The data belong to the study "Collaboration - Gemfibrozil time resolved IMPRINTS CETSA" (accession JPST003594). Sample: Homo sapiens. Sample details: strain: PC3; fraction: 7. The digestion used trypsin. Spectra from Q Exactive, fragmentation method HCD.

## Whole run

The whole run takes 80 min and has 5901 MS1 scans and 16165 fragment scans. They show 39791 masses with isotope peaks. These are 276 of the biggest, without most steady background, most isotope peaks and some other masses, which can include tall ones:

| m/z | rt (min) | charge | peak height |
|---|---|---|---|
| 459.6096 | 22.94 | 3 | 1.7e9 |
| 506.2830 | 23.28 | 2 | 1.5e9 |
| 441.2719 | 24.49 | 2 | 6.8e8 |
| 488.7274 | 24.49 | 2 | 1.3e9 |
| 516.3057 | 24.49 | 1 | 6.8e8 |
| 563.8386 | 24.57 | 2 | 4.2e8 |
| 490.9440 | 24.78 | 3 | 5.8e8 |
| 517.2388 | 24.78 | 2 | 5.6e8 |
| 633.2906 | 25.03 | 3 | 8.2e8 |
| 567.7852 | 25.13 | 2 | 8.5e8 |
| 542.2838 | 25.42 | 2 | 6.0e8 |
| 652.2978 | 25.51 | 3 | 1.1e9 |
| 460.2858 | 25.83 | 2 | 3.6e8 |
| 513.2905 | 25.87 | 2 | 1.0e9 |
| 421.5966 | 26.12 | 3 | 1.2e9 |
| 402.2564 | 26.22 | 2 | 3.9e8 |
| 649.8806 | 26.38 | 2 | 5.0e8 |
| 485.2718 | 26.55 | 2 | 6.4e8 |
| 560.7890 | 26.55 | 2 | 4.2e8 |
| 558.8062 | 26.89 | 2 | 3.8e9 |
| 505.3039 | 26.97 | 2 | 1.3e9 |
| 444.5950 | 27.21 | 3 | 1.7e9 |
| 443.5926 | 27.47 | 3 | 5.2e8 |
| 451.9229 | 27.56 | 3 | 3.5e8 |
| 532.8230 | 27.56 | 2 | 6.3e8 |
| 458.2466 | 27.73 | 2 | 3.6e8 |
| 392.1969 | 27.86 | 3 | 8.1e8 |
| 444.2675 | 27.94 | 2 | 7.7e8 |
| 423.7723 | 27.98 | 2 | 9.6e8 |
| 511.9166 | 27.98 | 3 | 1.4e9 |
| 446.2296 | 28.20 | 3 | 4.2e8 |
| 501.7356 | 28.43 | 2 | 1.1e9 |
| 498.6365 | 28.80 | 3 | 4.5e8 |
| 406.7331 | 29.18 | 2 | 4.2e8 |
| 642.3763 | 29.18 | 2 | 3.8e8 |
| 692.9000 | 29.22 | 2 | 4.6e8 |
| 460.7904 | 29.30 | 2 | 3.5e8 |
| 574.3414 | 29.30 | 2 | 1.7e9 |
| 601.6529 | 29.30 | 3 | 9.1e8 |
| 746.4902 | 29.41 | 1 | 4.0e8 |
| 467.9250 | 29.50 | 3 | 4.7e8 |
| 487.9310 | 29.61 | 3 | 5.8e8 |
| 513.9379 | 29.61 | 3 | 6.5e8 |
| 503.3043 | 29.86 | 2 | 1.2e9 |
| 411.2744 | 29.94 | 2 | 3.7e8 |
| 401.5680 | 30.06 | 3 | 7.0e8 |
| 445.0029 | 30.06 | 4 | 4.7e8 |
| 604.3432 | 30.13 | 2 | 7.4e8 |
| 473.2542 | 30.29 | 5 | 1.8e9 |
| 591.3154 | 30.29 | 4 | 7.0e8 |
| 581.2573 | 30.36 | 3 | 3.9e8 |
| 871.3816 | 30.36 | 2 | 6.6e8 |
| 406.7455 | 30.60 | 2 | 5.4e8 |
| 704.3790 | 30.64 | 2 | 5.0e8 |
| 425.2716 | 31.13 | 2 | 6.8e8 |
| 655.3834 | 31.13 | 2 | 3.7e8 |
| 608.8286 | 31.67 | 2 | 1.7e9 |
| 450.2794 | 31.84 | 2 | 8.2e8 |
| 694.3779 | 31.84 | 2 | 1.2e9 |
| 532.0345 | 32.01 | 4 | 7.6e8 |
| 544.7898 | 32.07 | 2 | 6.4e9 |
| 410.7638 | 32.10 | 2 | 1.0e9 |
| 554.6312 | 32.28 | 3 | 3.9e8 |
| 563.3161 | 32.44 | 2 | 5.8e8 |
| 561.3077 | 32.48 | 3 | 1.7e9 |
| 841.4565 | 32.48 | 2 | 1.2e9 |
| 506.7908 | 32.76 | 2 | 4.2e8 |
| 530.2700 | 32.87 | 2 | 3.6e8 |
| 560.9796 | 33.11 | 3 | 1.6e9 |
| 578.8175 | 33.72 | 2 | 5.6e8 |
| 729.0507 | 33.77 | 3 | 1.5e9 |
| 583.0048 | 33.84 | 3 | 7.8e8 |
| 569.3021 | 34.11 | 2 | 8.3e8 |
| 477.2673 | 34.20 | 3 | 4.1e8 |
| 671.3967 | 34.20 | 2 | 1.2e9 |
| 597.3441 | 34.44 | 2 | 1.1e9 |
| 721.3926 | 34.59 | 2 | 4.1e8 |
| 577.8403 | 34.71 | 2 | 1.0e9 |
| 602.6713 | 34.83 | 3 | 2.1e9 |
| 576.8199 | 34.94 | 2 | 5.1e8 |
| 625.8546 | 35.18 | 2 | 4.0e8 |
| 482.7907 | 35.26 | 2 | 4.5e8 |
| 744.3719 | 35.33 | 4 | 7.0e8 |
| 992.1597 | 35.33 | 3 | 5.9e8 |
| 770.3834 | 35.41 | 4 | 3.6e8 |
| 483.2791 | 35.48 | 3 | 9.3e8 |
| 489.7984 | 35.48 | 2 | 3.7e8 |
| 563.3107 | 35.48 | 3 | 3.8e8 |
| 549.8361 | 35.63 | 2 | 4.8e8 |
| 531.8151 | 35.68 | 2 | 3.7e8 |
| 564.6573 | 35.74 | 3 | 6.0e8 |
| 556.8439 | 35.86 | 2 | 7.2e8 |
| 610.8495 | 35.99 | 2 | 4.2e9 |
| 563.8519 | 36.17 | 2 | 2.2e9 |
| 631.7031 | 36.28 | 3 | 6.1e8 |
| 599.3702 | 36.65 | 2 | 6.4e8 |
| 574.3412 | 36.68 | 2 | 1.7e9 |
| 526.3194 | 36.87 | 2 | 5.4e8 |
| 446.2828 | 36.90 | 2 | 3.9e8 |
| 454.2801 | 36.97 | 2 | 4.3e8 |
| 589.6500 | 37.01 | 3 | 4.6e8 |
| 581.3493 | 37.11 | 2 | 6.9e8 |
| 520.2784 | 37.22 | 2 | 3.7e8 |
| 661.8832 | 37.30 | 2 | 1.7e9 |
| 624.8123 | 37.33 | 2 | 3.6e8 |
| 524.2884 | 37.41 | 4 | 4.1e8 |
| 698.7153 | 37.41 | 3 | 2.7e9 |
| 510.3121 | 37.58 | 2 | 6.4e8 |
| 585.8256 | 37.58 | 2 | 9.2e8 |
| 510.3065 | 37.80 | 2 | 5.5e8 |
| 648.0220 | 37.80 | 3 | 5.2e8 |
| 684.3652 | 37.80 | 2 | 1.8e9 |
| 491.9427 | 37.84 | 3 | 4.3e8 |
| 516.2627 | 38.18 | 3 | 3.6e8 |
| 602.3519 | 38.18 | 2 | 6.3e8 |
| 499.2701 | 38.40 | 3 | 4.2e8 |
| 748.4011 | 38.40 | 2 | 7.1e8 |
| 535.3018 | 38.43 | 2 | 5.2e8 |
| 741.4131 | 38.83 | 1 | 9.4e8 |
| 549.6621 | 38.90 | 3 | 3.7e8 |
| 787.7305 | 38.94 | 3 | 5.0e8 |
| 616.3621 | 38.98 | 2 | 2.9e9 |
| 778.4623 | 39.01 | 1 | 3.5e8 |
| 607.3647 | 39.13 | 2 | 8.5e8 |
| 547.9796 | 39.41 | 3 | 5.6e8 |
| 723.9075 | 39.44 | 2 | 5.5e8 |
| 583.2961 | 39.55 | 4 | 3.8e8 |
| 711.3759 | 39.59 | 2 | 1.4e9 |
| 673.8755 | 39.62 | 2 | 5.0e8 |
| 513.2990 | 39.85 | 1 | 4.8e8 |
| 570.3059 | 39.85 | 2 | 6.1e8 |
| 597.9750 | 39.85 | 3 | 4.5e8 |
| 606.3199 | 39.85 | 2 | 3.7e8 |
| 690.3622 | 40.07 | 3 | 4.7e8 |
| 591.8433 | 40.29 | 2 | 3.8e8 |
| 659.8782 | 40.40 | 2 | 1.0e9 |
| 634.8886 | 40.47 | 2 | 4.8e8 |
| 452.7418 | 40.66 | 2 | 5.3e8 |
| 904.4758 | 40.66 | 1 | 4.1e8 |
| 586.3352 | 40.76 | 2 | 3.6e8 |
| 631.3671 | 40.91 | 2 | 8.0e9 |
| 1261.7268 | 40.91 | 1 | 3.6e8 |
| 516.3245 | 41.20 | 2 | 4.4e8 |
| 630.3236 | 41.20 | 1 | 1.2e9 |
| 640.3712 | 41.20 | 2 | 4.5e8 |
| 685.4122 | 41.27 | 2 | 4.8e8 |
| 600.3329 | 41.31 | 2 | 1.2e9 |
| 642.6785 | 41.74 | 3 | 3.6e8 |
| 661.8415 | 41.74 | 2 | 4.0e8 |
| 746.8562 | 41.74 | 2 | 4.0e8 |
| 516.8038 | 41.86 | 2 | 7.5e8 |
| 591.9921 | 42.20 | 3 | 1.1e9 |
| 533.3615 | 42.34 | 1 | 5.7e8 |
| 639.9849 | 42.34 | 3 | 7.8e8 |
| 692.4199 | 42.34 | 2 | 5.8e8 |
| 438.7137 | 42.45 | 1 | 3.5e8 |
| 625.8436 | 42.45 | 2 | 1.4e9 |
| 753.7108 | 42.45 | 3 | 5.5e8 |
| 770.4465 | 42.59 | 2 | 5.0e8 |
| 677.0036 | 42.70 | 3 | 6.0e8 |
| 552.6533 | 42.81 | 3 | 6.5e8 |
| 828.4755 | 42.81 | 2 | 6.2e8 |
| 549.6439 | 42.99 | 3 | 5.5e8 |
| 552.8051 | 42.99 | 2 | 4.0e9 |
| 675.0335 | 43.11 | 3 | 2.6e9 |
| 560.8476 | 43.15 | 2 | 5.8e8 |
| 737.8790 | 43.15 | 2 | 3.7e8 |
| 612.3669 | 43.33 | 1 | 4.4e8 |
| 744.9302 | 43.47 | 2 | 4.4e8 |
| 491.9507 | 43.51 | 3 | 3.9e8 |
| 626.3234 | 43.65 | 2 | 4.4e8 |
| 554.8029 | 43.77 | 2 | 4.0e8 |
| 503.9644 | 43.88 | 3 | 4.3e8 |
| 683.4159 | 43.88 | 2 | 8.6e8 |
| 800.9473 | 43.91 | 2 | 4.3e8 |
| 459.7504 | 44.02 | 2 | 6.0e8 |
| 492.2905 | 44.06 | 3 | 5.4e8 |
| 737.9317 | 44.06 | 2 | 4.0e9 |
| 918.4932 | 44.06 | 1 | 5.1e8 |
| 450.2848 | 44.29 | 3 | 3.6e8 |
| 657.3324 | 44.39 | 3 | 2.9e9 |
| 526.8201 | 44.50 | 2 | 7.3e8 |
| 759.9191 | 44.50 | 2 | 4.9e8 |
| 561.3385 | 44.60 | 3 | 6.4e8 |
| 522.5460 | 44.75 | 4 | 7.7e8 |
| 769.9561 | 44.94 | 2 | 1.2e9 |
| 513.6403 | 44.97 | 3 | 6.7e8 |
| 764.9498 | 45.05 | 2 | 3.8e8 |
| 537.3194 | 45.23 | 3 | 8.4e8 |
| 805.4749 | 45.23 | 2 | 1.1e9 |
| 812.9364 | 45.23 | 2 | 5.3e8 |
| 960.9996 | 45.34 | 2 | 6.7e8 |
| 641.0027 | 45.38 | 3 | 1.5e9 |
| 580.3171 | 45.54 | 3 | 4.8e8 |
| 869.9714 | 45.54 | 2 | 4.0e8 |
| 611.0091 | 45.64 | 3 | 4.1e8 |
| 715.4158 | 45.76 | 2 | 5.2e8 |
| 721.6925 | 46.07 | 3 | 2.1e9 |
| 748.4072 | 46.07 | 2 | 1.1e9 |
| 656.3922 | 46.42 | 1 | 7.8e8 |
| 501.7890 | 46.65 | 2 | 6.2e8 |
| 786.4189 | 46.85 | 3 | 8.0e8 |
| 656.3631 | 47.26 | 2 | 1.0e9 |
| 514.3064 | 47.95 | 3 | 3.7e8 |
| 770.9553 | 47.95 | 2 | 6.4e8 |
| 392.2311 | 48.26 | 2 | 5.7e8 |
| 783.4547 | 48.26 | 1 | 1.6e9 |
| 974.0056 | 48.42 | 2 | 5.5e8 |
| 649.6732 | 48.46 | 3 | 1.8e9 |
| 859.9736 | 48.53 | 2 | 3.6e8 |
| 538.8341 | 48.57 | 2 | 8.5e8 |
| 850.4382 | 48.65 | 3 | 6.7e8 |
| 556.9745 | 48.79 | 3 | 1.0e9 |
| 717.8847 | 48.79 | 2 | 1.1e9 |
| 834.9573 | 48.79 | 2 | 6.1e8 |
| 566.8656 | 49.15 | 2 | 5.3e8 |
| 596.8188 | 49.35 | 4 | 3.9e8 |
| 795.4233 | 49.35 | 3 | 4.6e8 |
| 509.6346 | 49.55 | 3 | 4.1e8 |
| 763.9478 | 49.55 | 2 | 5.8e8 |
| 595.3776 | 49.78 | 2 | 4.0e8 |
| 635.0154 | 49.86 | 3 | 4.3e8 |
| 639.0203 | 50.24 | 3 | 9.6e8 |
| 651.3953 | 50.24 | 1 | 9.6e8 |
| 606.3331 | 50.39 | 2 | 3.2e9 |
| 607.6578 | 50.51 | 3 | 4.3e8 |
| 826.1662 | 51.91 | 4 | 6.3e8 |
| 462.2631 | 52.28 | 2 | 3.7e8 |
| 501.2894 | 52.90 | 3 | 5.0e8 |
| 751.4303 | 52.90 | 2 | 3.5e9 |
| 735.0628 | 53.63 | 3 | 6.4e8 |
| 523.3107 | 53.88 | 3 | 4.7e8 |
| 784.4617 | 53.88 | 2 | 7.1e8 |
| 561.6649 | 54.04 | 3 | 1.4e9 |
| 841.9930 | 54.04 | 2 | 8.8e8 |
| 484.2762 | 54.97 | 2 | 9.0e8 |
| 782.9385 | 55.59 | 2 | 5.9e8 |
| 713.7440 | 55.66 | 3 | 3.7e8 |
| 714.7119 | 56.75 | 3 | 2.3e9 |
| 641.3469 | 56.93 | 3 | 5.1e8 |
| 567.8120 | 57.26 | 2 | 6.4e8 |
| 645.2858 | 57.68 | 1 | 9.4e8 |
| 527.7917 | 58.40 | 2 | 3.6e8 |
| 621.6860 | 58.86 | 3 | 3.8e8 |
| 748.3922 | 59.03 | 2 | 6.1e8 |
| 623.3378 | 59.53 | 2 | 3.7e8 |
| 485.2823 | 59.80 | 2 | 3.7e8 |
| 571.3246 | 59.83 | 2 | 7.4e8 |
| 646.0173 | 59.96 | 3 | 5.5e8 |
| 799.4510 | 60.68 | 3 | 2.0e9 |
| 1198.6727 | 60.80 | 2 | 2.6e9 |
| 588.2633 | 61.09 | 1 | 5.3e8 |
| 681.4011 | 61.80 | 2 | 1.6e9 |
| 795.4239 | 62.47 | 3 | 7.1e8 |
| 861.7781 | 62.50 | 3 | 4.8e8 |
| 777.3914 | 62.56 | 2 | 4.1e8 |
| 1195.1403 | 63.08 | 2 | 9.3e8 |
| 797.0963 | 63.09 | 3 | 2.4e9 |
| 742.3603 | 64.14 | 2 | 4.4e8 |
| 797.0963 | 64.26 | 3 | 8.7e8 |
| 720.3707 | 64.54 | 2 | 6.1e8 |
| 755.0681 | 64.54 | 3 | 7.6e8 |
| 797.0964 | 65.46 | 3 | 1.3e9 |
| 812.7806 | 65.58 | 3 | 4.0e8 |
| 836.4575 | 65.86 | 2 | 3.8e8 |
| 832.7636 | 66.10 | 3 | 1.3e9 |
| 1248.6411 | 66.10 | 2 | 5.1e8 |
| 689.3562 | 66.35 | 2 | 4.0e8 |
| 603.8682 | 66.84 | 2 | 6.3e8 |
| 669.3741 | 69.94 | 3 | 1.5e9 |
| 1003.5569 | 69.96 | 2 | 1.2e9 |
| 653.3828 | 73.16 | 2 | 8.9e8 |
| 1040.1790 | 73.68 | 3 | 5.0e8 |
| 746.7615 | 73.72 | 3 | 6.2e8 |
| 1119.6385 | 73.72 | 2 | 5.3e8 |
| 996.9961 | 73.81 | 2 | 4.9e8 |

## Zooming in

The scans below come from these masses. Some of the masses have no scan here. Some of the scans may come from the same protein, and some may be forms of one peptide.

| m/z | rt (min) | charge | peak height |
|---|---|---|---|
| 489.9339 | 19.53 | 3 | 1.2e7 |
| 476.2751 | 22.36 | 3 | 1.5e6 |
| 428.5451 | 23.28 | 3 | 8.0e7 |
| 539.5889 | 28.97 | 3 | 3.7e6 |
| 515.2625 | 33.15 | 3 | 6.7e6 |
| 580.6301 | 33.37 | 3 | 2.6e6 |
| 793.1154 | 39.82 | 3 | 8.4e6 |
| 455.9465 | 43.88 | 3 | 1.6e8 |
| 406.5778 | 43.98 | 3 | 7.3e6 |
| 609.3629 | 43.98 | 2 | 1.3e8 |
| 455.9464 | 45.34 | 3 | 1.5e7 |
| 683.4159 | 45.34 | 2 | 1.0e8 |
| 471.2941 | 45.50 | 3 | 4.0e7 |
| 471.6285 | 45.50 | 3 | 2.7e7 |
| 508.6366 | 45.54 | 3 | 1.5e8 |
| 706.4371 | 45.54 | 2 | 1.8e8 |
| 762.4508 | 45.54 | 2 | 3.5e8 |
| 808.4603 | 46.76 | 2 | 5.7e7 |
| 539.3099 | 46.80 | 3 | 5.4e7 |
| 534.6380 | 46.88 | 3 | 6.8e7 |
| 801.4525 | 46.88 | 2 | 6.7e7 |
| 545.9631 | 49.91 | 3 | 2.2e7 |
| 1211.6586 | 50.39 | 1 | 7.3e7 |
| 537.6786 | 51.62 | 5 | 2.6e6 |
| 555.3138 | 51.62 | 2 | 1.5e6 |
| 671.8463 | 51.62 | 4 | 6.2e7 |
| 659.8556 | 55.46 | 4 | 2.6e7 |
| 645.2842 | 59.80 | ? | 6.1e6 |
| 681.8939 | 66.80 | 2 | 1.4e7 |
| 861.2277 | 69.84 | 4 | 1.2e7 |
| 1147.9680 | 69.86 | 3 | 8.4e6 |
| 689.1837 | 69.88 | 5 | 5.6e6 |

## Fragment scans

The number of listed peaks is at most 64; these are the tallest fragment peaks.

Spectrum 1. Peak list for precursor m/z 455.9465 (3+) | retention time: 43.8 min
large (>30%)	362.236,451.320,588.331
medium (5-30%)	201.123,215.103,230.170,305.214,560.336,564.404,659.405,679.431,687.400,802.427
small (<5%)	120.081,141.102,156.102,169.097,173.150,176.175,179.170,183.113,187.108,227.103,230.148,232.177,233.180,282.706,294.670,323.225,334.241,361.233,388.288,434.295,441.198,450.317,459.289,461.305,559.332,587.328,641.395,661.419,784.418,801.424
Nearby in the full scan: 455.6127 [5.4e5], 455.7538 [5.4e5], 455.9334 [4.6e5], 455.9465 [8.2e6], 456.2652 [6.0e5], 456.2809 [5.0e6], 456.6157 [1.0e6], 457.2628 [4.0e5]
Best candidate: [TMTpro]-GPEVDIK[TMTpro]
Posterior probability: 50%
Runners-up: [TMTpro]-GPEVDLK[TMTpro] 50%
Fragment ions (first sequence): 451.32 (y1), 564.40 (y2), 282.71 (y2++), 679.43 (y3), 362.24 (b1), 459.29 (b2), 588.33 (b3), 687.40 (b4), 802.43 (b5), 434.30 (y1-NH3), 661.42 (y3-H2O), 784.42 (b5-H2O), 334.24 (a1), 560.34 (a3), 659.41 (a4), 187.11 (int. VD-CO), 215.10 (int. VD), 227.10 (int. PE), 441.20 (int. PEVD), 305.21 (intact tag)

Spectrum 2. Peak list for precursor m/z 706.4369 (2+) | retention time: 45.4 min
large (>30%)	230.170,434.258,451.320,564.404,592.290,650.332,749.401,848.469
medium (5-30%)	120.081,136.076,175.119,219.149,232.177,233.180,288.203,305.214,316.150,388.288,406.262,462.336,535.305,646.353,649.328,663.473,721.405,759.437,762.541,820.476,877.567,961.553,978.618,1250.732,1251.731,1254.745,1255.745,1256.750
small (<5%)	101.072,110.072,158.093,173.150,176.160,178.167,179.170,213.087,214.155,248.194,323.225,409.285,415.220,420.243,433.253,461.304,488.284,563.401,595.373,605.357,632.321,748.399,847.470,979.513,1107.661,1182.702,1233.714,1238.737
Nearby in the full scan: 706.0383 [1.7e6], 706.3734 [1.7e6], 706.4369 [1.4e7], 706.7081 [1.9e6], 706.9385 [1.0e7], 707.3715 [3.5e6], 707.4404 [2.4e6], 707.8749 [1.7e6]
Best candidate: [TMTpro]-ETDVVLK[TMTpro]
Posterior probability: 99%
Fragment ions: 451.32 (y1), 564.40 (y2), 663.47 (y3), 762.54 (y4), 877.57 (y5), 978.62 (y6), 434.26 (b1), 535.31 (b2), 650.33 (b3), 749.40 (b4), 848.47 (b5), 961.55 (b6), 632.32 (b3-H2O), 406.26 (a1), 721.41 (a4), 820.48 (a5), 316.15 (int. TDV), 415.22 (int. TDVV), 305.21 (intact tag)

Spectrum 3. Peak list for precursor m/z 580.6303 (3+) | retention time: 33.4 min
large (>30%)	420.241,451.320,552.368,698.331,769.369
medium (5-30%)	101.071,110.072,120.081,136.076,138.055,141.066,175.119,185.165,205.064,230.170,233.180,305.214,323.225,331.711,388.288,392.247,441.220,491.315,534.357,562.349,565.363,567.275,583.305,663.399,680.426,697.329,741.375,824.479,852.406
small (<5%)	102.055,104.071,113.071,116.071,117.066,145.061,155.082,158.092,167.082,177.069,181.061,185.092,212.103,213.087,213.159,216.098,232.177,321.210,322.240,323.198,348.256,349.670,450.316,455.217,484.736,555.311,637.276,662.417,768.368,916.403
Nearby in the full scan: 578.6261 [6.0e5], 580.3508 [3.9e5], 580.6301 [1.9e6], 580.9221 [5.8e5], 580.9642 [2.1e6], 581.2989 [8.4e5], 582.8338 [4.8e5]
Best candidate: [TMTpro]-DYDAM[Oxidation]GSQTK[TMTpro]
Posterior probability: 99%
Fragment ions: 451.32 (y1), 552.37 (y2), 680.43 (y3), 824.48 (y5), 420.24 (b1), 583.31 (b2), 698.33 (b3), 769.37 (b4), 916.40 (b5), 534.36 (y2-H2O), 662.42 (y3-H2O), 663.40 (y3-NH3), 331.71 (y3-H2O++), 852.41 (b5-CH4SO), 392.25 (a1), 555.31 (a2), 741.38 (a4), 117.07 (int. GS-CO), 145.06 (int. GS), 177.07 (int. M[Oxidation]G-CO), 205.06 (int. M[Oxidation]G), 216.10 (int. SQ), 101.07 (Q immonium), 136.08 (Y immonium), 305.21 (intact tag)

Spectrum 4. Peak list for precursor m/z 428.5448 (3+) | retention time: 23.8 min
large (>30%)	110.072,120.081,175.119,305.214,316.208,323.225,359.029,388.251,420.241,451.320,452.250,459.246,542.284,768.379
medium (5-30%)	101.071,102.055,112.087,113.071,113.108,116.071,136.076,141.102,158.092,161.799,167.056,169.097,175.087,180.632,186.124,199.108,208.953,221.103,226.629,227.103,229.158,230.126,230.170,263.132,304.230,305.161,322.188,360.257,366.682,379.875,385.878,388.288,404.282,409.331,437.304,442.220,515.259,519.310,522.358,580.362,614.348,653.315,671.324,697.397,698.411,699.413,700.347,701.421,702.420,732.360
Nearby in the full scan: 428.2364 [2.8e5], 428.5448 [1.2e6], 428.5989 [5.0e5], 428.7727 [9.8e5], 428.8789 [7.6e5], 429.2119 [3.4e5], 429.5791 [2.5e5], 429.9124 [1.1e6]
Best candidate: [TMTpro]-M[Oxidation]PEM[Oxidation]HFR
Posterior probability: 98%
Fragment ions: 175.12 (y1), 322.19 (y2), 459.25 (y3), 230.13 (y3++), 452.25 (b1), 158.09 (y1-NH3), 305.16 (y2-NH3), 442.22 (y3-NH3), 542.28 (y4-CH4SO), 671.32 (y5-CH4SO), 768.38 (y6-CH4SO), 614.35 (b3-CH4SO), 102.06 (E immonium), 110.07 (H immonium), 112.09 (R-NH3 immonium), 120.08 (F immonium), 305.21 (intact tag)

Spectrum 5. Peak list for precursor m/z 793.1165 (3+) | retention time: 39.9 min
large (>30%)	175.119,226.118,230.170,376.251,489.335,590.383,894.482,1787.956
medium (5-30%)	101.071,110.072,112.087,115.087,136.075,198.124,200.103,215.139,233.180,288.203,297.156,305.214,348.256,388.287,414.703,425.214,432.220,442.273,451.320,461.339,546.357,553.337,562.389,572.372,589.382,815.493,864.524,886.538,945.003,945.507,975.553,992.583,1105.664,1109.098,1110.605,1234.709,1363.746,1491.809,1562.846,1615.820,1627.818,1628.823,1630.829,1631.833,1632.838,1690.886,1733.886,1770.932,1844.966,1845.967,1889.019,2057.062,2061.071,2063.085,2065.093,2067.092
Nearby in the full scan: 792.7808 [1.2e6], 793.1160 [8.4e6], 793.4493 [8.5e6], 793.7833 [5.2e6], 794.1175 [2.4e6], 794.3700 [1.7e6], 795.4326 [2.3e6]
Best candidate: [TMTpro]-AITPQAQEELQK[TMTpro]QER
Posterior probability: 99%
Fragment ions: 175.12 (y1), 432.22 (y3), 864.52 (y4), 992.58 (y5), 1105.66 (y6), 553.34 (y6++), 1234.71 (y7), 1363.75 (y8), 1491.81 (y9), 1562.85 (y10), 1787.96 (y12), 894.48 (y12++), 1889.02 (y13), 945.00 (y13++), 376.25 (b1), 489.34 (b2), 590.38 (b3), 815.49 (b5), 886.54 (b6), 975.55 (y5-NH3), 1770.93 (y12-NH3), 572.37 (b3-H2O), 348.26 (a1), 461.34 (a2), 562.39 (a3), 198.12 (int. PQ-CO), 200.10 (int. QA), 215.14 (int. IT), 226.12 (int. PQ), 297.16 (int. PQA), 425.21 (int. PQAQ), 101.07 (Q immonium), 112.09 (R-NH3 immonium), 305.21 (intact tag), 945.51 (y13++ isotope)

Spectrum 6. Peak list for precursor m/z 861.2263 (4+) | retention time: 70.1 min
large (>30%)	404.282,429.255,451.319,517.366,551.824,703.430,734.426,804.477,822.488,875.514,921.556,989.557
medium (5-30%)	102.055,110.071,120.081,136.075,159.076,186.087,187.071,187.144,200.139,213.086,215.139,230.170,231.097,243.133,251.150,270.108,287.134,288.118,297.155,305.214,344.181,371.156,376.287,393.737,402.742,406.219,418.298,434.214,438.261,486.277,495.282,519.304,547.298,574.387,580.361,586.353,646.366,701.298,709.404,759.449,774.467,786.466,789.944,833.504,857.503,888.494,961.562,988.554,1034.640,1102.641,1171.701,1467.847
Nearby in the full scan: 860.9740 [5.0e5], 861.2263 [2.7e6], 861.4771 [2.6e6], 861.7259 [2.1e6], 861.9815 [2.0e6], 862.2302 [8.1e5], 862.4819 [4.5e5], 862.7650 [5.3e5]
Best candidate: [TMTpro]-VLGETANILETGETLEPAGAHLVLEEK[TMTpro]
Posterior probability: 99%
Fragment ions: 451.32 (y1), 580.36 (y2), 709.40 (y3), 822.49 (y4), 921.56 (y5), 1034.64 (y6), 1171.70 (y7), 586.35 (y7++), 1467.85 (y11), 734.43 (y11++), 404.28 (b1), 517.37 (b2), 574.39 (b3), 703.43 (b4), 804.48 (b5), 875.51 (b6), 989.56 (b7), 1102.64 (b8), 402.74 (y4-H2O++), 789.94 (y12-H2O++), 786.47 (b5-H2O), 857.50 (b6-H2O), 376.29 (a1), 961.56 (a7), 159.08 (int. TG), 186.09 (int. AN), 187.07 (int. GE), 187.14 (int. TL-CO), 213.09 (int. ET-H2O), 215.14 (int. TL), 231.10 (int. ET), 243.13 (int. LE), 251.15 (int. HL), 270.11 (int. GET-H2O), 287.13 (int. TAN), 288.12 (int. GET), 297.16 (int. PAGA), 344.18 (int. LET), 434.21 (int. PAGAH), 547.30 (int. PAGAHL), 102.06 (E immonium), 110.07 (H immonium), 305.21 (intact tag)

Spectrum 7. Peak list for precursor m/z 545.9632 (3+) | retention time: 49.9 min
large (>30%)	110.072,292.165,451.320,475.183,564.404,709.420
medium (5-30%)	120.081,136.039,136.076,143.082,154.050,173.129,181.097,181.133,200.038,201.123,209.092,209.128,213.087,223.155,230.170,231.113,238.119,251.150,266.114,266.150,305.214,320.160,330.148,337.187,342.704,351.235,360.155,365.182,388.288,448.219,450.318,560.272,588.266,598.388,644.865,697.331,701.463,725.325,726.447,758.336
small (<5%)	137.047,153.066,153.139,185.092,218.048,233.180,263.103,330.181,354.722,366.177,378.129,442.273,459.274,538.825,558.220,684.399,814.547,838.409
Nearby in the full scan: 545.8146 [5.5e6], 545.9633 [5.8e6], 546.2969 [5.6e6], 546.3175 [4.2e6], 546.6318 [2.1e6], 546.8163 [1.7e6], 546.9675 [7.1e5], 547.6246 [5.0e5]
Best candidate: ISM[Oxidation]PDFDLHLK[TMTpro]
Posterior probability: 99%
Fragment ions: 451.32 (y1), 564.40 (y2), 701.46 (y3), 351.24 (y3++), 814.55 (y4), 538.83 (y6++), 644.87 (y8++), 201.12 (b2), 330.15 (b3-H2O), 758.34 (b7-CH4SO), 173.13 (a2), 320.16 (a3), 360.16 (int. PDF), 366.18 (int. DLH), 378.13 (int. DFD), 475.18 (int. PDFD), 588.27 (int. PDFDL), 725.33 (int. PDFDLH), 110.07 (H immonium), 120.08 (F immonium), 305.21 (intact tag)

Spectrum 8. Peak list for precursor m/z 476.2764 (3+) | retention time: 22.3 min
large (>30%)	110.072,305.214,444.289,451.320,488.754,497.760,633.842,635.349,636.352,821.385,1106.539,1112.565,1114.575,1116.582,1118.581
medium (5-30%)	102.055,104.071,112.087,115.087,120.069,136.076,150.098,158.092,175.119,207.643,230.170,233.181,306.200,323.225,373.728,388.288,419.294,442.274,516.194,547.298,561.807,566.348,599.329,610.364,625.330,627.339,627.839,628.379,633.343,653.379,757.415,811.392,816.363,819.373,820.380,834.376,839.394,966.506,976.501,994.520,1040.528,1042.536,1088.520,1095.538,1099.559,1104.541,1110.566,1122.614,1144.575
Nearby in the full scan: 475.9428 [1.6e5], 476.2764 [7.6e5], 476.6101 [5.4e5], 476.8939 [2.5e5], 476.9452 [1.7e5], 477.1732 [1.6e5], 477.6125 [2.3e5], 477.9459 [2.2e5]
Best candidate: [TMTpro]-RPSESDK[TMTpro]
Posterior probability: 95%
Fragment ions: 451.32 (y1), 566.35 (y2), 653.38 (y3), 966.51 (y6), 976.50 (b6), 488.75 (b6++), 636.35 (y3-NH3), 628.38 (b3-NH3), 757.42 (b4-NH3), 516.19 (int. PSESD), 102.06 (E immonium), 112.09 (R-NH3 immonium), 305.21 (intact tag)

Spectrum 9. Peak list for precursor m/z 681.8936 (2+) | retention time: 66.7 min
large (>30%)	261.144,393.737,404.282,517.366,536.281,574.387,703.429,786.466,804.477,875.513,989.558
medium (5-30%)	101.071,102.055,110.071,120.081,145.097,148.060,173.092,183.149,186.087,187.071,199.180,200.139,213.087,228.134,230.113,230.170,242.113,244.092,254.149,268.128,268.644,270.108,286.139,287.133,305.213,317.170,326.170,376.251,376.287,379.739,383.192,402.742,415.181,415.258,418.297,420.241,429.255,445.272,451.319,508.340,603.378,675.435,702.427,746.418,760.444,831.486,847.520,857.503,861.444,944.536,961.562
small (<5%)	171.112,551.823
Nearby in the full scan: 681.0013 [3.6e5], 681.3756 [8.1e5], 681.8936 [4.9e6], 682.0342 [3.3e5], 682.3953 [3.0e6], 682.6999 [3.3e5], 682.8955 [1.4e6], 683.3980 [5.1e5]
Relative to scan 6, the neutral mass is about 2079.10 Da lighter. Recurring here: that scan's b1, b2, b3, b4, b5, b6 and b7.
Best candidate: [TMTpro]-VLGETANILE
Posterior probability: 99%
Fragment ions: 148.06 (y1), 261.14 (y2), 404.28 (b1), 517.37 (b2), 574.39 (b3), 703.43 (b4), 804.48 (b5), 875.51 (b6), 989.56 (b7), 786.47 (b5-H2O), 857.50 (b6-H2O), 376.29 (a1), 675.44 (a4), 847.52 (a6), 961.56 (a7), 145.10 (int. TA-CO), 171.11 (int. LG), 173.09 (int. TA), 186.09 (int. AN), 187.07 (int. GE), 200.14 (int. NI-CO), 228.13 (int. NI), 287.13 (int. TAN), 102.06 (E immonium), 305.21 (intact tag)

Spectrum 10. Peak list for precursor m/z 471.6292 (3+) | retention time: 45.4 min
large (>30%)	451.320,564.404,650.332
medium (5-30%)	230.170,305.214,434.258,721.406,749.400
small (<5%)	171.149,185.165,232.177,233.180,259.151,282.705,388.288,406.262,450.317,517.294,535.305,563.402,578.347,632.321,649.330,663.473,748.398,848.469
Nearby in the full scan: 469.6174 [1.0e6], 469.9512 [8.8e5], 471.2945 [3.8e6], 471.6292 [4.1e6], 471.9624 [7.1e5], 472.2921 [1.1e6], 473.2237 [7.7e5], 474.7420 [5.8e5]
Best candidate: [TMTpro]-ETDVVLK[TMTpro] with an M+1 precursor
Posterior probability: 99%
Fragment ions: 451.32 (y1), 564.40 (y2), 282.71 (y2++), 663.47 (y3), 434.26 (b1), 535.31 (b2), 650.33 (b3), 749.40 (b4), 848.47 (b5), 517.29 (b2-H2O), 632.32 (b3-H2O), 406.26 (a1), 721.41 (a4), 305.21 (intact tag)

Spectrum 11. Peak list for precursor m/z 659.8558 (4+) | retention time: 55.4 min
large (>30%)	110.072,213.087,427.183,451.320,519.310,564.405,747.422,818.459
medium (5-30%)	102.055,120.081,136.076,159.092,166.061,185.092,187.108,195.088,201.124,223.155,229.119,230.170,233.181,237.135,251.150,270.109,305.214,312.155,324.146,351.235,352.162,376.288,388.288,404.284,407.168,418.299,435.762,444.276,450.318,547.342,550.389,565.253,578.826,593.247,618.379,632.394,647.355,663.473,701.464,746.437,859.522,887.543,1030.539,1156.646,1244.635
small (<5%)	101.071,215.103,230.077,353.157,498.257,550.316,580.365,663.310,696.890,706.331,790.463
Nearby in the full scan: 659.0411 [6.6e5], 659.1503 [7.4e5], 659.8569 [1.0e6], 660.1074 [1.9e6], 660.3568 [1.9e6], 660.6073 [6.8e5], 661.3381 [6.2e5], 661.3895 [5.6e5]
Best candidate: [TMTpro]-VDIDAPDVDVHGPDWHLK[TMTpro]
Posterior probability: 99%
Fragment ions: 451.32 (y1), 564.41 (y2), 701.46 (y3), 351.24 (y3++), 887.54 (y4), 444.28 (y4++), 550.32 (y6++), 1156.65 (y7), 578.83 (y7++), 647.36 (y8++), 696.89 (y9++), 404.28 (b1), 519.31 (b2), 632.39 (b3), 747.42 (b4), 818.46 (b5), 1030.54 (b7), 1244.64 (b9), 435.76 (y4-NH3++), 376.29 (a1), 790.46 (a5), 185.09 (int. PD-CO), 187.11 (int. DV-CO), 195.09 (int. HG), 201.12 (int. DI-CO), 213.09 (int. PD), 215.10 (int. DV), 223.16 (int. HL-CO), 229.12 (int. DI), 237.14 (int. VH), 251.15 (int. HL), 270.11 (int. GPD), 312.16 (int. PDV), 324.15 (int. WH), 352.16 (int. DVH), 407.17 (int. HGPD), 427.18 (int. PDVD), 663.31 (int. PDVDVH), 110.07 (H immonium), 159.09 (W immonium), 305.21 (intact tag)

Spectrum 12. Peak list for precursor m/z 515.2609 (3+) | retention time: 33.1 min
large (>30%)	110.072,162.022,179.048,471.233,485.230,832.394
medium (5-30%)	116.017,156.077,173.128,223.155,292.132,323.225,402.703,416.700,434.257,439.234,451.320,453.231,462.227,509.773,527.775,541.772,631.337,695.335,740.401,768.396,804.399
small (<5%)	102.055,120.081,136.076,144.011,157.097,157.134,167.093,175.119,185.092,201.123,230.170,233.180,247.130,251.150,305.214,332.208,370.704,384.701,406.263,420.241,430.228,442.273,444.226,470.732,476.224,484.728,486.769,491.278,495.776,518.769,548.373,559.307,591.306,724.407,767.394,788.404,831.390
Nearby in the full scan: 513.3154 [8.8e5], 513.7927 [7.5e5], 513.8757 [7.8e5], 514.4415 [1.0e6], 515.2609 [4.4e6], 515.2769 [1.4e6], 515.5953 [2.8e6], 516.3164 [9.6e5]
Best candidate: [TMTpro]-EM[Oxidation]GGHHIVALC[Carbamidomethyl]
Posterior probability: 99%
Fragment ions: 179.05 (y1), 292.13 (y2), 434.26 (b1), 695.34 (b4), 832.39 (b5), 416.70 (b5++), 485.23 (b6++), 541.77 (b7++), 591.31 (b8++), 444.23 (y4-H2O), 631.34 (b4-CH4SO), 768.40 (b5-CH4SO), 476.22 (b6-H2O++), 406.26 (a1), 804.40 (a5), 223.16 (int. HI-CO), 251.15 (int. HI), 102.06 (E immonium), 110.07 (H immonium), 305.21 (intact tag)

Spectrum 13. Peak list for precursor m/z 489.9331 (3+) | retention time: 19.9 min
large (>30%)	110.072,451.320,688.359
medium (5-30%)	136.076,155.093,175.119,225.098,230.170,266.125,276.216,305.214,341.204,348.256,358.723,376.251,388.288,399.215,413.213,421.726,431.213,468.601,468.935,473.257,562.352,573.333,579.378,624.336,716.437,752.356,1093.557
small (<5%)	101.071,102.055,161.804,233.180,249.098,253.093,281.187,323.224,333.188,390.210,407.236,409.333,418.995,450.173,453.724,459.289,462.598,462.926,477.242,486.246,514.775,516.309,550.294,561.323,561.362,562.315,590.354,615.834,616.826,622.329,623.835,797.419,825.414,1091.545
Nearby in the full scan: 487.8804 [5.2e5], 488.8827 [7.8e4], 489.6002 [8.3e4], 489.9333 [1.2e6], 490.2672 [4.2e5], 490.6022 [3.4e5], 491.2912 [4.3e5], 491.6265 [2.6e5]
Best candidate: [TMTpro]-AM[Oxidation]GGDHQK[TMTpro]
Posterior probability: 99%
Fragment ions: 451.32 (y1), 579.38 (y2), 716.44 (y3), 358.72 (y3++), 473.26 (y6++), 376.25 (b1), 752.36 (b5), 562.35 (y2-NH3), 459.29 (b2-CH4SO), 516.31 (b3-CH4SO), 573.33 (b4-CH4SO), 688.36 (b5-CH4SO), 825.41 (b6-CH4SO), 348.26 (a1), 468.60 (parent-CH4SO+++), 225.10 (int. DH-CO), 253.09 (int. DH), 266.13 (int. HQ), 101.07 (Q immonium), 110.07 (H immonium), 305.21 (intact tag), 468.94 (parent-CH4SO+++ isotope)

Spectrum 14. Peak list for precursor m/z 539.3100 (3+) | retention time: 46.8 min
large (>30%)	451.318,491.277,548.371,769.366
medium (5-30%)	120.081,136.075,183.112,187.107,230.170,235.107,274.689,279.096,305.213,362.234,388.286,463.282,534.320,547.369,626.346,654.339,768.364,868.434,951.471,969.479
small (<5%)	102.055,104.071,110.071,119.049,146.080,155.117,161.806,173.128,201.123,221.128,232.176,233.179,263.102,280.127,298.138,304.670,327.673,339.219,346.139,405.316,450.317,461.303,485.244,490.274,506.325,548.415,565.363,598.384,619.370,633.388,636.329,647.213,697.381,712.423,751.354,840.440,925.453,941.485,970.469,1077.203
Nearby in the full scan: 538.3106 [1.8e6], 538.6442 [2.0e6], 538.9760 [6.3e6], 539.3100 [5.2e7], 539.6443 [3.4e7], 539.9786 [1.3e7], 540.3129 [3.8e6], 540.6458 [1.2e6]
Best candidate: [TMTpro]-GEYDVTVPK[TMTpro]
Posterior probability: 99%
Fragment ions: 451.32 (y1), 548.37 (y2), 274.69 (y2++), 362.23 (b1), 491.28 (b2), 654.34 (b3), 769.37 (b4), 868.43 (b5), 969.48 (b6), 636.33 (b3-H2O), 751.35 (b4-H2O), 951.47 (b6-H2O), 463.28 (a2), 626.35 (a3), 840.44 (a5), 941.49 (a6), 173.13 (int. VT-CO), 183.11 (int. VT-H2O), 201.12 (int. VT), 279.10 (int. YD), 102.06 (E immonium), 136.08 (Y immonium), 305.21 (intact tag)

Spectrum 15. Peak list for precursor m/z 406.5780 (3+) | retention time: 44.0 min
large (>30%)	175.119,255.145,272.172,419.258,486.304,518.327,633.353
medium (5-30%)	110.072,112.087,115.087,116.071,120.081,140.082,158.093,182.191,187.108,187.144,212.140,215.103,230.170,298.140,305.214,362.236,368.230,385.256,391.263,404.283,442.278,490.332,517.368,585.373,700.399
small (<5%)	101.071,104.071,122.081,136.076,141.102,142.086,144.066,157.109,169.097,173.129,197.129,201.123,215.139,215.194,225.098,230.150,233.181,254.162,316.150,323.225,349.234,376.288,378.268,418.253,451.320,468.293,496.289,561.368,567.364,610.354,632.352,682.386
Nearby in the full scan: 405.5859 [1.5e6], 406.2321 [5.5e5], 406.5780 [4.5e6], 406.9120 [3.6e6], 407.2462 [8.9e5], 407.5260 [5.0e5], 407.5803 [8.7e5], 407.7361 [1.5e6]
Best candidate: [TMTpro]-GGVDVTLPR
Posterior probability: 99%
Fragment ions: 175.12 (y1), 272.17 (y2), 385.26 (y3), 486.30 (y4), 585.37 (y5), 700.40 (y6), 362.24 (b1), 419.26 (b2), 518.33 (b3), 633.35 (b4), 157.11 (y1-H2O), 158.09 (y1-NH3), 254.16 (y2-H2O), 255.15 (y2-NH3), 368.23 (y3-NH3), 468.29 (y4-H2O), 567.36 (y5-H2O), 682.39 (y6-H2O), 391.26 (a2), 490.33 (a3), 173.13 (int. VT-CO), 187.11 (int. VD-CO), 187.14 (int. TL-CO), 197.13 (int. TL-H2O), 201.12 (int. VT), 215.10 (int. VD), 215.14 (int. TL), 298.14 (int. DVT-H2O), 316.15 (int. DVT), 112.09 (R-NH3 immonium), 305.21 (intact tag)

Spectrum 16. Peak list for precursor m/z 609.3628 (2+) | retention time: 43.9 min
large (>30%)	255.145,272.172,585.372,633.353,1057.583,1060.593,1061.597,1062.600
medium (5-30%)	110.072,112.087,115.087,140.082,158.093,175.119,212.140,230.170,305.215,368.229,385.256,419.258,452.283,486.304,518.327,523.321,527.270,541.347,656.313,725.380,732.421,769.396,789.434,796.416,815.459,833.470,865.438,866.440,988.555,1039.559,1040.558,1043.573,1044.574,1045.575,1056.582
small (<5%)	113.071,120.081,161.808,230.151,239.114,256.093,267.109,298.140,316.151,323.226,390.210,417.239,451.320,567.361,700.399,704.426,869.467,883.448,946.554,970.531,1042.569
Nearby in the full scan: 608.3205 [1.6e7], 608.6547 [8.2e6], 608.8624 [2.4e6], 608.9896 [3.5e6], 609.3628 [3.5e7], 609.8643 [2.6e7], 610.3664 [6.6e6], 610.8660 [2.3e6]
The same neutral mass as scan 15, at another charge and at about the same time. Shared peaks include scan 15's b3, b4, y1, y2, y3, y4, y5 and y6.
Best candidate: [TMTpro]-GGVDVTLPR
Posterior probability: 99%
Fragment ions: 175.12 (y1), 272.17 (y2), 385.26 (y3), 486.30 (y4), 585.37 (y5), 700.40 (y6), 419.26 (b2), 518.33 (b3), 633.35 (b4), 732.42 (b5), 833.47 (b6), 946.55 (b7), 158.09 (y1-NH3), 255.15 (y2-NH3), 368.23 (y3-NH3), 567.36 (y5-H2O), 815.46 (b6-H2O), 704.43 (a5), 298.14 (int. DVT-H2O), 316.15 (int. DVT), 112.09 (R-NH3 immonium), 305.22 (intact tag)

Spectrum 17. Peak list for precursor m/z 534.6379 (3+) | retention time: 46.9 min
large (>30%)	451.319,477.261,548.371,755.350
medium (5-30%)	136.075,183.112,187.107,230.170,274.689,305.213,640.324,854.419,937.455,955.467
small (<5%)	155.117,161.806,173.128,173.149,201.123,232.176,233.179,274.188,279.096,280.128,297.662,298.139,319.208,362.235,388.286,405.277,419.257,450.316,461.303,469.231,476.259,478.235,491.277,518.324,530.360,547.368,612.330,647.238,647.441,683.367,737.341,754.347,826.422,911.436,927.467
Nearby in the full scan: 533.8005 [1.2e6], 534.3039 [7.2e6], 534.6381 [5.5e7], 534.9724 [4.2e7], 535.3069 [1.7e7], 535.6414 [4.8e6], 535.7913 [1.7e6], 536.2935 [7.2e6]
Best candidate: [TMTpro]-GDYDVTVPK[TMTpro]
Posterior probability: 99%
Fragment ions: 451.32 (y1), 548.37 (y2), 274.69 (y2++), 647.44 (y3), 362.24 (b1), 477.26 (b2), 640.32 (b3), 755.35 (b4), 854.42 (b5), 955.47 (b6), 530.36 (y2-H2O), 737.34 (b4-H2O), 937.46 (b6-H2O), 612.33 (a3), 826.42 (a5), 927.47 (a6), 173.13 (int. VT-CO), 183.11 (int. VT-H2O), 201.12 (int. VT), 279.10 (int. DY), 136.08 (Y immonium), 305.21 (intact tag)

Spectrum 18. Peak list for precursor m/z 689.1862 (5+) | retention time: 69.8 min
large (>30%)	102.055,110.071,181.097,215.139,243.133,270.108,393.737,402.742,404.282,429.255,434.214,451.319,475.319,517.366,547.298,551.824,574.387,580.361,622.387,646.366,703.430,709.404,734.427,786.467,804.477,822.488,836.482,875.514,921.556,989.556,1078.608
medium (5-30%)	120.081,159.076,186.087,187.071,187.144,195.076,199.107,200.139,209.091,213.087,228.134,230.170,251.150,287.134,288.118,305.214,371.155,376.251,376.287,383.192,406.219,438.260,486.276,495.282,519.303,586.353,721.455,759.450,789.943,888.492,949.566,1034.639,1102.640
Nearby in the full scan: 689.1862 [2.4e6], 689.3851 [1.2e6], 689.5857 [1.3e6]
The same neutral mass as scan 6, at another charge and at about the same time. The peaks in common include that scan's y1, y2, y3, y4, y5, y6, y7++ and y11++.
Best candidate: [TMTpro]-VLGETANILETGETLEPAGAHLVLEEK[TMTpro]
Posterior probability: 99%
Fragment ions: 451.32 (y1), 580.36 (y2), 709.40 (y3), 822.49 (y4), 921.56 (y5), 1034.64 (y6), 586.35 (y7++), 734.43 (y11++), 404.28 (b1), 517.37 (b2), 574.39 (b3), 703.43 (b4), 804.48 (b5), 875.51 (b6), 989.56 (b7), 1102.64 (b8), 402.74 (y4-H2O++), 789.94 (y12-H2O++), 786.47 (b5-H2O), 376.29 (a1), 159.08 (int. TG), 186.09 (int. AN), 187.07 (int. GE), 187.14 (int. TL-CO), 200.14 (int. NI-CO), 215.14 (int. TL), 228.13 (int. NI), 243.13 (int. LE), 251.15 (int. HL), 270.11 (int. GET-H2O), 287.13 (int. TAN), 288.12 (int. GET), 434.21 (int. PAGAH), 547.30 (int. PAGAHL), 102.06 (E immonium), 110.07 (H immonium), 305.21 (intact tag)

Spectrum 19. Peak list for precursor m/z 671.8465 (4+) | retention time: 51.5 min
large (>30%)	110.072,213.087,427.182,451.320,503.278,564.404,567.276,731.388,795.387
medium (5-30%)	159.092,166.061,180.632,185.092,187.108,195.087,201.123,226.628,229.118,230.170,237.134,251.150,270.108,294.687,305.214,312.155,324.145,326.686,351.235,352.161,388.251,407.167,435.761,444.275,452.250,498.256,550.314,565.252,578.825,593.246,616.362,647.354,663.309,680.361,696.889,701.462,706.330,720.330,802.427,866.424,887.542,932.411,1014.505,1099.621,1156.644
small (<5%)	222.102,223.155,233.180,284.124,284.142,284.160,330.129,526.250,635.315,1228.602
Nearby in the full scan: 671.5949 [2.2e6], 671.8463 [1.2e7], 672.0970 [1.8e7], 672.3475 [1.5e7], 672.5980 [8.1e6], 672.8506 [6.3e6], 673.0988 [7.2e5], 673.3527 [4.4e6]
Best candidate: [TMTpro]-M[Oxidation]DIDAPDVDVHGPDWHLK[TMTpro]
Posterior probability: 99%
Fragment ions: 451.32 (y1), 564.40 (y2), 701.46 (y3), 351.24 (y3++), 887.54 (y4), 444.28 (y4++), 1099.62 (y6), 550.31 (y6++), 1156.64 (y7), 578.83 (y7++), 647.35 (y8++), 696.89 (y9++), 452.25 (b1), 567.28 (b2), 680.36 (b3), 795.39 (b4), 866.42 (b5), 435.76 (y4-NH3++), 503.28 (b2-CH4SO), 616.36 (b3-CH4SO), 731.39 (b4-CH4SO), 802.43 (b5-CH4SO), 1014.51 (b7-CH4SO), 1228.60 (b9-CH4SO), 185.09 (int. PD-CO), 195.09 (int. HG), 201.12 (int. DI-CO), 213.09 (int. PD), 223.16 (int. HL-CO), 229.12 (int. DI), 237.13 (int. VH), 251.15 (int. HL), 270.11 (int. GPD), 284.12 (int. DAP), 312.16 (int. PDV), 324.15 (int. WH), 330.13 (int. DVD), 352.16 (int. DVH), 407.17 (int. HGPD), 427.18 (int. PDVD), 526.25 (int. PDVDV), 663.31 (int. PDVDVH), 110.07 (H immonium), 159.09 (W immonium), 305.21 (intact tag)

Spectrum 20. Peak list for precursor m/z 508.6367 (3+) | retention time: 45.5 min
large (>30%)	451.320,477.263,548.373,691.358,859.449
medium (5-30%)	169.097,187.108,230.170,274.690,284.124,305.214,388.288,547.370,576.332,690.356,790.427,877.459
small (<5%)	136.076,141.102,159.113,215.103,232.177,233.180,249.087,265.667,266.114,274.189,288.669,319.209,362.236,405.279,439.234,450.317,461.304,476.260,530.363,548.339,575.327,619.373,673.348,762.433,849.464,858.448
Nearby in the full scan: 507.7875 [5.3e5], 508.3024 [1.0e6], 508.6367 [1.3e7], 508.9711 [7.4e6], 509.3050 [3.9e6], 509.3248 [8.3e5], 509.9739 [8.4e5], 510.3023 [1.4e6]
Best candidate: [TMTpro]-GDVDVSVPK[TMTpro]
Posterior probability: 99%
Fragment ions: 451.32 (y1), 548.37 (y2), 274.69 (y2++), 362.24 (b1), 477.26 (b2), 576.33 (b3), 691.36 (b4), 790.43 (b5), 877.46 (b6), 530.36 (y2-H2O), 673.35 (b4-H2O), 859.45 (b6-H2O), 548.34 (a3), 762.43 (a5), 849.46 (a6), 159.11 (int. VS-CO), 169.10 (int. VS-H2O), 187.11 (int. VS), 215.10 (int. DV), 305.21 (intact tag)

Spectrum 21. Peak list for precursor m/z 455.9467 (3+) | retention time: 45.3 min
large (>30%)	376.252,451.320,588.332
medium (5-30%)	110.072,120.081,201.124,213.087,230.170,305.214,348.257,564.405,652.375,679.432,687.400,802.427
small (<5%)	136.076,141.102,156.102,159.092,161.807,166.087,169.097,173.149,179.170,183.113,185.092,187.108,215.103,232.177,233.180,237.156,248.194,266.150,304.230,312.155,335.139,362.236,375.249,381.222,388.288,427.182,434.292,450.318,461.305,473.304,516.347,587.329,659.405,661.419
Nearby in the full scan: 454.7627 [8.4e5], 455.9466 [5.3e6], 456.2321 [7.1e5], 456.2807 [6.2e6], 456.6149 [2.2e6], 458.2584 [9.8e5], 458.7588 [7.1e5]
Best candidate: [TMTpro]-APDVDIK[TMTpro]
Posterior probability: 99%
Fragment ions: 451.32 (y1), 564.41 (y2), 679.43 (y3), 376.25 (b1), 473.30 (b2), 588.33 (b3), 687.40 (b4), 802.43 (b5), 434.29 (y1-NH3), 661.42 (y3-H2O), 348.26 (a1), 659.41 (a4), 185.09 (int. PD-CO), 187.11 (int. DV-CO), 213.09 (int. PD), 215.10 (int. DV), 312.16 (int. PDV), 427.18 (int. PDVD), 305.21 (intact tag)

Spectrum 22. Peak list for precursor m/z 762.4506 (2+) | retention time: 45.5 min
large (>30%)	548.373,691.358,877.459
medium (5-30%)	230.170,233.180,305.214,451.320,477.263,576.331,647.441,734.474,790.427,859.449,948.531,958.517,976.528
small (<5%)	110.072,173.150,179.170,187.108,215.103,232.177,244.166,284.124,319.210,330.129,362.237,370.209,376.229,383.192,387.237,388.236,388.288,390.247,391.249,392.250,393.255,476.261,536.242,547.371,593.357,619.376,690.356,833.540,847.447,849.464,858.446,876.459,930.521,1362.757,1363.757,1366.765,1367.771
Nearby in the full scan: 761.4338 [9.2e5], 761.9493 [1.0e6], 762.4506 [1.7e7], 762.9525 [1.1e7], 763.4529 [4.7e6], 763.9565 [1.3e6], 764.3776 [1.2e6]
Same neutral mass as scan 20, at another charge and at about the same time. Shared peaks include that scan's b1, b2, b3, b4, b5, b6, y1 and y2.
Best candidate: [TMTpro]-GDVDVSVPK[TMTpro]
Posterior probability: 99%
Fragment ions: 451.32 (y1), 548.37 (y2), 647.44 (y3), 734.47 (y4), 833.54 (y5), 362.24 (b1), 477.26 (b2), 576.33 (b3), 691.36 (b4), 790.43 (b5), 877.46 (b6), 976.53 (b7), 859.45 (b6-H2O), 958.52 (b7-H2O), 849.46 (a6), 948.53 (a7), 187.11 (int. VS), 215.10 (int. DV), 330.13 (int. DVD), 305.21 (intact tag)

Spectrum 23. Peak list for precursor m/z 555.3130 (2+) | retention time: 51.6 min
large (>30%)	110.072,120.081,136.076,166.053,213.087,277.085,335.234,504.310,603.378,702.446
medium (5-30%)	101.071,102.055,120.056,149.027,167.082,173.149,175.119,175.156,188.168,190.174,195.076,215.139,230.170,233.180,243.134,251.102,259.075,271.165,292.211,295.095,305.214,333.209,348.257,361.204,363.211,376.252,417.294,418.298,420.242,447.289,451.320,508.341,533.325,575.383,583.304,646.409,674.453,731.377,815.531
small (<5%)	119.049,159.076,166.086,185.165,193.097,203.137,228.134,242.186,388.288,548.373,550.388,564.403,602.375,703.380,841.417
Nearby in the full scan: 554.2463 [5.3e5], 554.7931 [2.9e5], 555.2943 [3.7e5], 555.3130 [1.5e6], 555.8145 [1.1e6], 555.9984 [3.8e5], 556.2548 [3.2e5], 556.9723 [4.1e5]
Best candidate: [TMTpro]-AAGVVLEM[Oxidation]
Posterior probability: 99%
Fragment ions: 166.05 (y1), 295.10 (y2), 376.25 (b1), 447.29 (b2), 504.31 (b3), 603.38 (b4), 702.45 (b5), 815.53 (b6), 277.09 (y2-H2O), 348.26 (a1), 575.38 (a4), 674.45 (a5), 228.13 (int. AGV), 102.06 (E immonium), 305.21 (intact tag)

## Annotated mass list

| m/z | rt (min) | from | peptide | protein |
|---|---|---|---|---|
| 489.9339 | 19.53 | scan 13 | [TMTpro]-AM[Oxidation]GGDHQK[TMTpro] | AKAP12 |
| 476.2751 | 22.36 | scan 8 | [TMTpro]-RPSESDK[TMTpro] | AKAP12 |
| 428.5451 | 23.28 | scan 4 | [TMTpro]-M[Oxidation]PEM[Oxidation]HFR | AHNAK |
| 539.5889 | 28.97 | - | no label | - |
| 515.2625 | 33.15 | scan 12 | [TMTpro]-EM[Oxidation]GGHHIVALC[Carbamidomethyl] | HPRT1 |
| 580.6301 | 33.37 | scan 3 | [TMTpro]-DYDAM[Oxidation]GSQTK[TMTpro] | RUVBL2 |
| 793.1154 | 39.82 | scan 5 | [TMTpro]-AITPQAQEELQK[TMTpro]QER | AKAP12 |
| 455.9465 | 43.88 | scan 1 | [TMTpro]-GPEVDIK[TMTpro] (I or L uncertain) | AHNAK |
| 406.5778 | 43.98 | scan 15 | [TMTpro]-GGVDVTLPR | AHNAK |
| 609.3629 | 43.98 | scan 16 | [TMTpro]-GGVDVTLPR | AHNAK |
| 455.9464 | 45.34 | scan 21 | [TMTpro]-APDVDIK[TMTpro] | AHNAK |
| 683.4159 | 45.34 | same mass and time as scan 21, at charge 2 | [TMTpro]-APDVDIK[TMTpro] | AHNAK |
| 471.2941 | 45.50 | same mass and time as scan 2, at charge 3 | [TMTpro]-ETDVVLK[TMTpro] | AKAP12 |
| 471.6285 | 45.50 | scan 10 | [TMTpro]-ETDVVLK[TMTpro] with an M+1 precursor | AKAP12 |
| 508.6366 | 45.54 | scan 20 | [TMTpro]-GDVDVSVPK[TMTpro] | AHNAK |
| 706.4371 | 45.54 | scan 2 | [TMTpro]-ETDVVLK[TMTpro] | AKAP12 |
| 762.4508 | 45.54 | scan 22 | [TMTpro]-GDVDVSVPK[TMTpro] | AHNAK |
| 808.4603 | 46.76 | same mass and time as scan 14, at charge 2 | [TMTpro]-GEYDVTVPK[TMTpro] | AHNAK |
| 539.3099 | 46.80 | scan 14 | [TMTpro]-GEYDVTVPK[TMTpro] | AHNAK |
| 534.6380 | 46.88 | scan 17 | [TMTpro]-GDYDVTVPK[TMTpro] | AHNAK |
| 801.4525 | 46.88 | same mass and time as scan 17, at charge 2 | [TMTpro]-GDYDVTVPK[TMTpro] | AHNAK |
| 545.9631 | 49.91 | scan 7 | ISM[Oxidation]PDFDLHLK[TMTpro] | AHNAK |
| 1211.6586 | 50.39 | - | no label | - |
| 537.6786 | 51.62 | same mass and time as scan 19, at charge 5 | [TMTpro]-M[Oxidation]DIDAPDVDVHGPDWHLK[TMTpro] | AHNAK |
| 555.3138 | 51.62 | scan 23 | [TMTpro]-AAGVVLEM[Oxidation] | RUVBL2 |
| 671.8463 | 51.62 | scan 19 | [TMTpro]-M[Oxidation]DIDAPDVDVHGPDWHLK[TMTpro] | AHNAK |
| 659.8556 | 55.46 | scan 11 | [TMTpro]-VDIDAPDVDVHGPDWHLK[TMTpro] | AHNAK |
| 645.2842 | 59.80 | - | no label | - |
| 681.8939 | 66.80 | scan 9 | [TMTpro]-VLGETANILE | AKAP12 |
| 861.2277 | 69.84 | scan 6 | [TMTpro]-VLGETANILETGETLEPAGAHLVLEEK[TMTpro] | AKAP12 |
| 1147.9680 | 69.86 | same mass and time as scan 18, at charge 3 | [TMTpro]-VLGETANILETGETLEPAGAHLVLEEK[TMTpro] | AKAP12 |
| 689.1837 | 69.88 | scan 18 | [TMTpro]-VLGETANILETGETLEPAGAHLVLEEK[TMTpro] | AKAP12 |

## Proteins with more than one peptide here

- Scans 1, 4, 7, 11, 14, 15, 16, 17, 19, 20, 21 and 22: 10 peptides of Neuroblast differentiation-associated protein AHNAK (AHNAK, Q09666). These scans cover residues 585-593, 713-721, 731-748, 1057-1063, 1211-1219, 1467-1475, 1482-1488, 2030-2047, 2579-2589 and 2610-2616 of its 5890 residues.
- Scans 2, 5, 6, 8, 9, 10, 13 and 18: 6 peptides of A-kinase anchor protein 12 (AKAP12, Q02952). These scans cover residues 625-631, 706-713, 1089-1095, 1430-1456 and 1758-1772 of its 1782 residues.
- Scans 3 and 23: 2 peptides of RuvB-like 2 (RUVBL2, Q9Y230). These scans cover residues 55-62 and 214-223 of its 463 residues.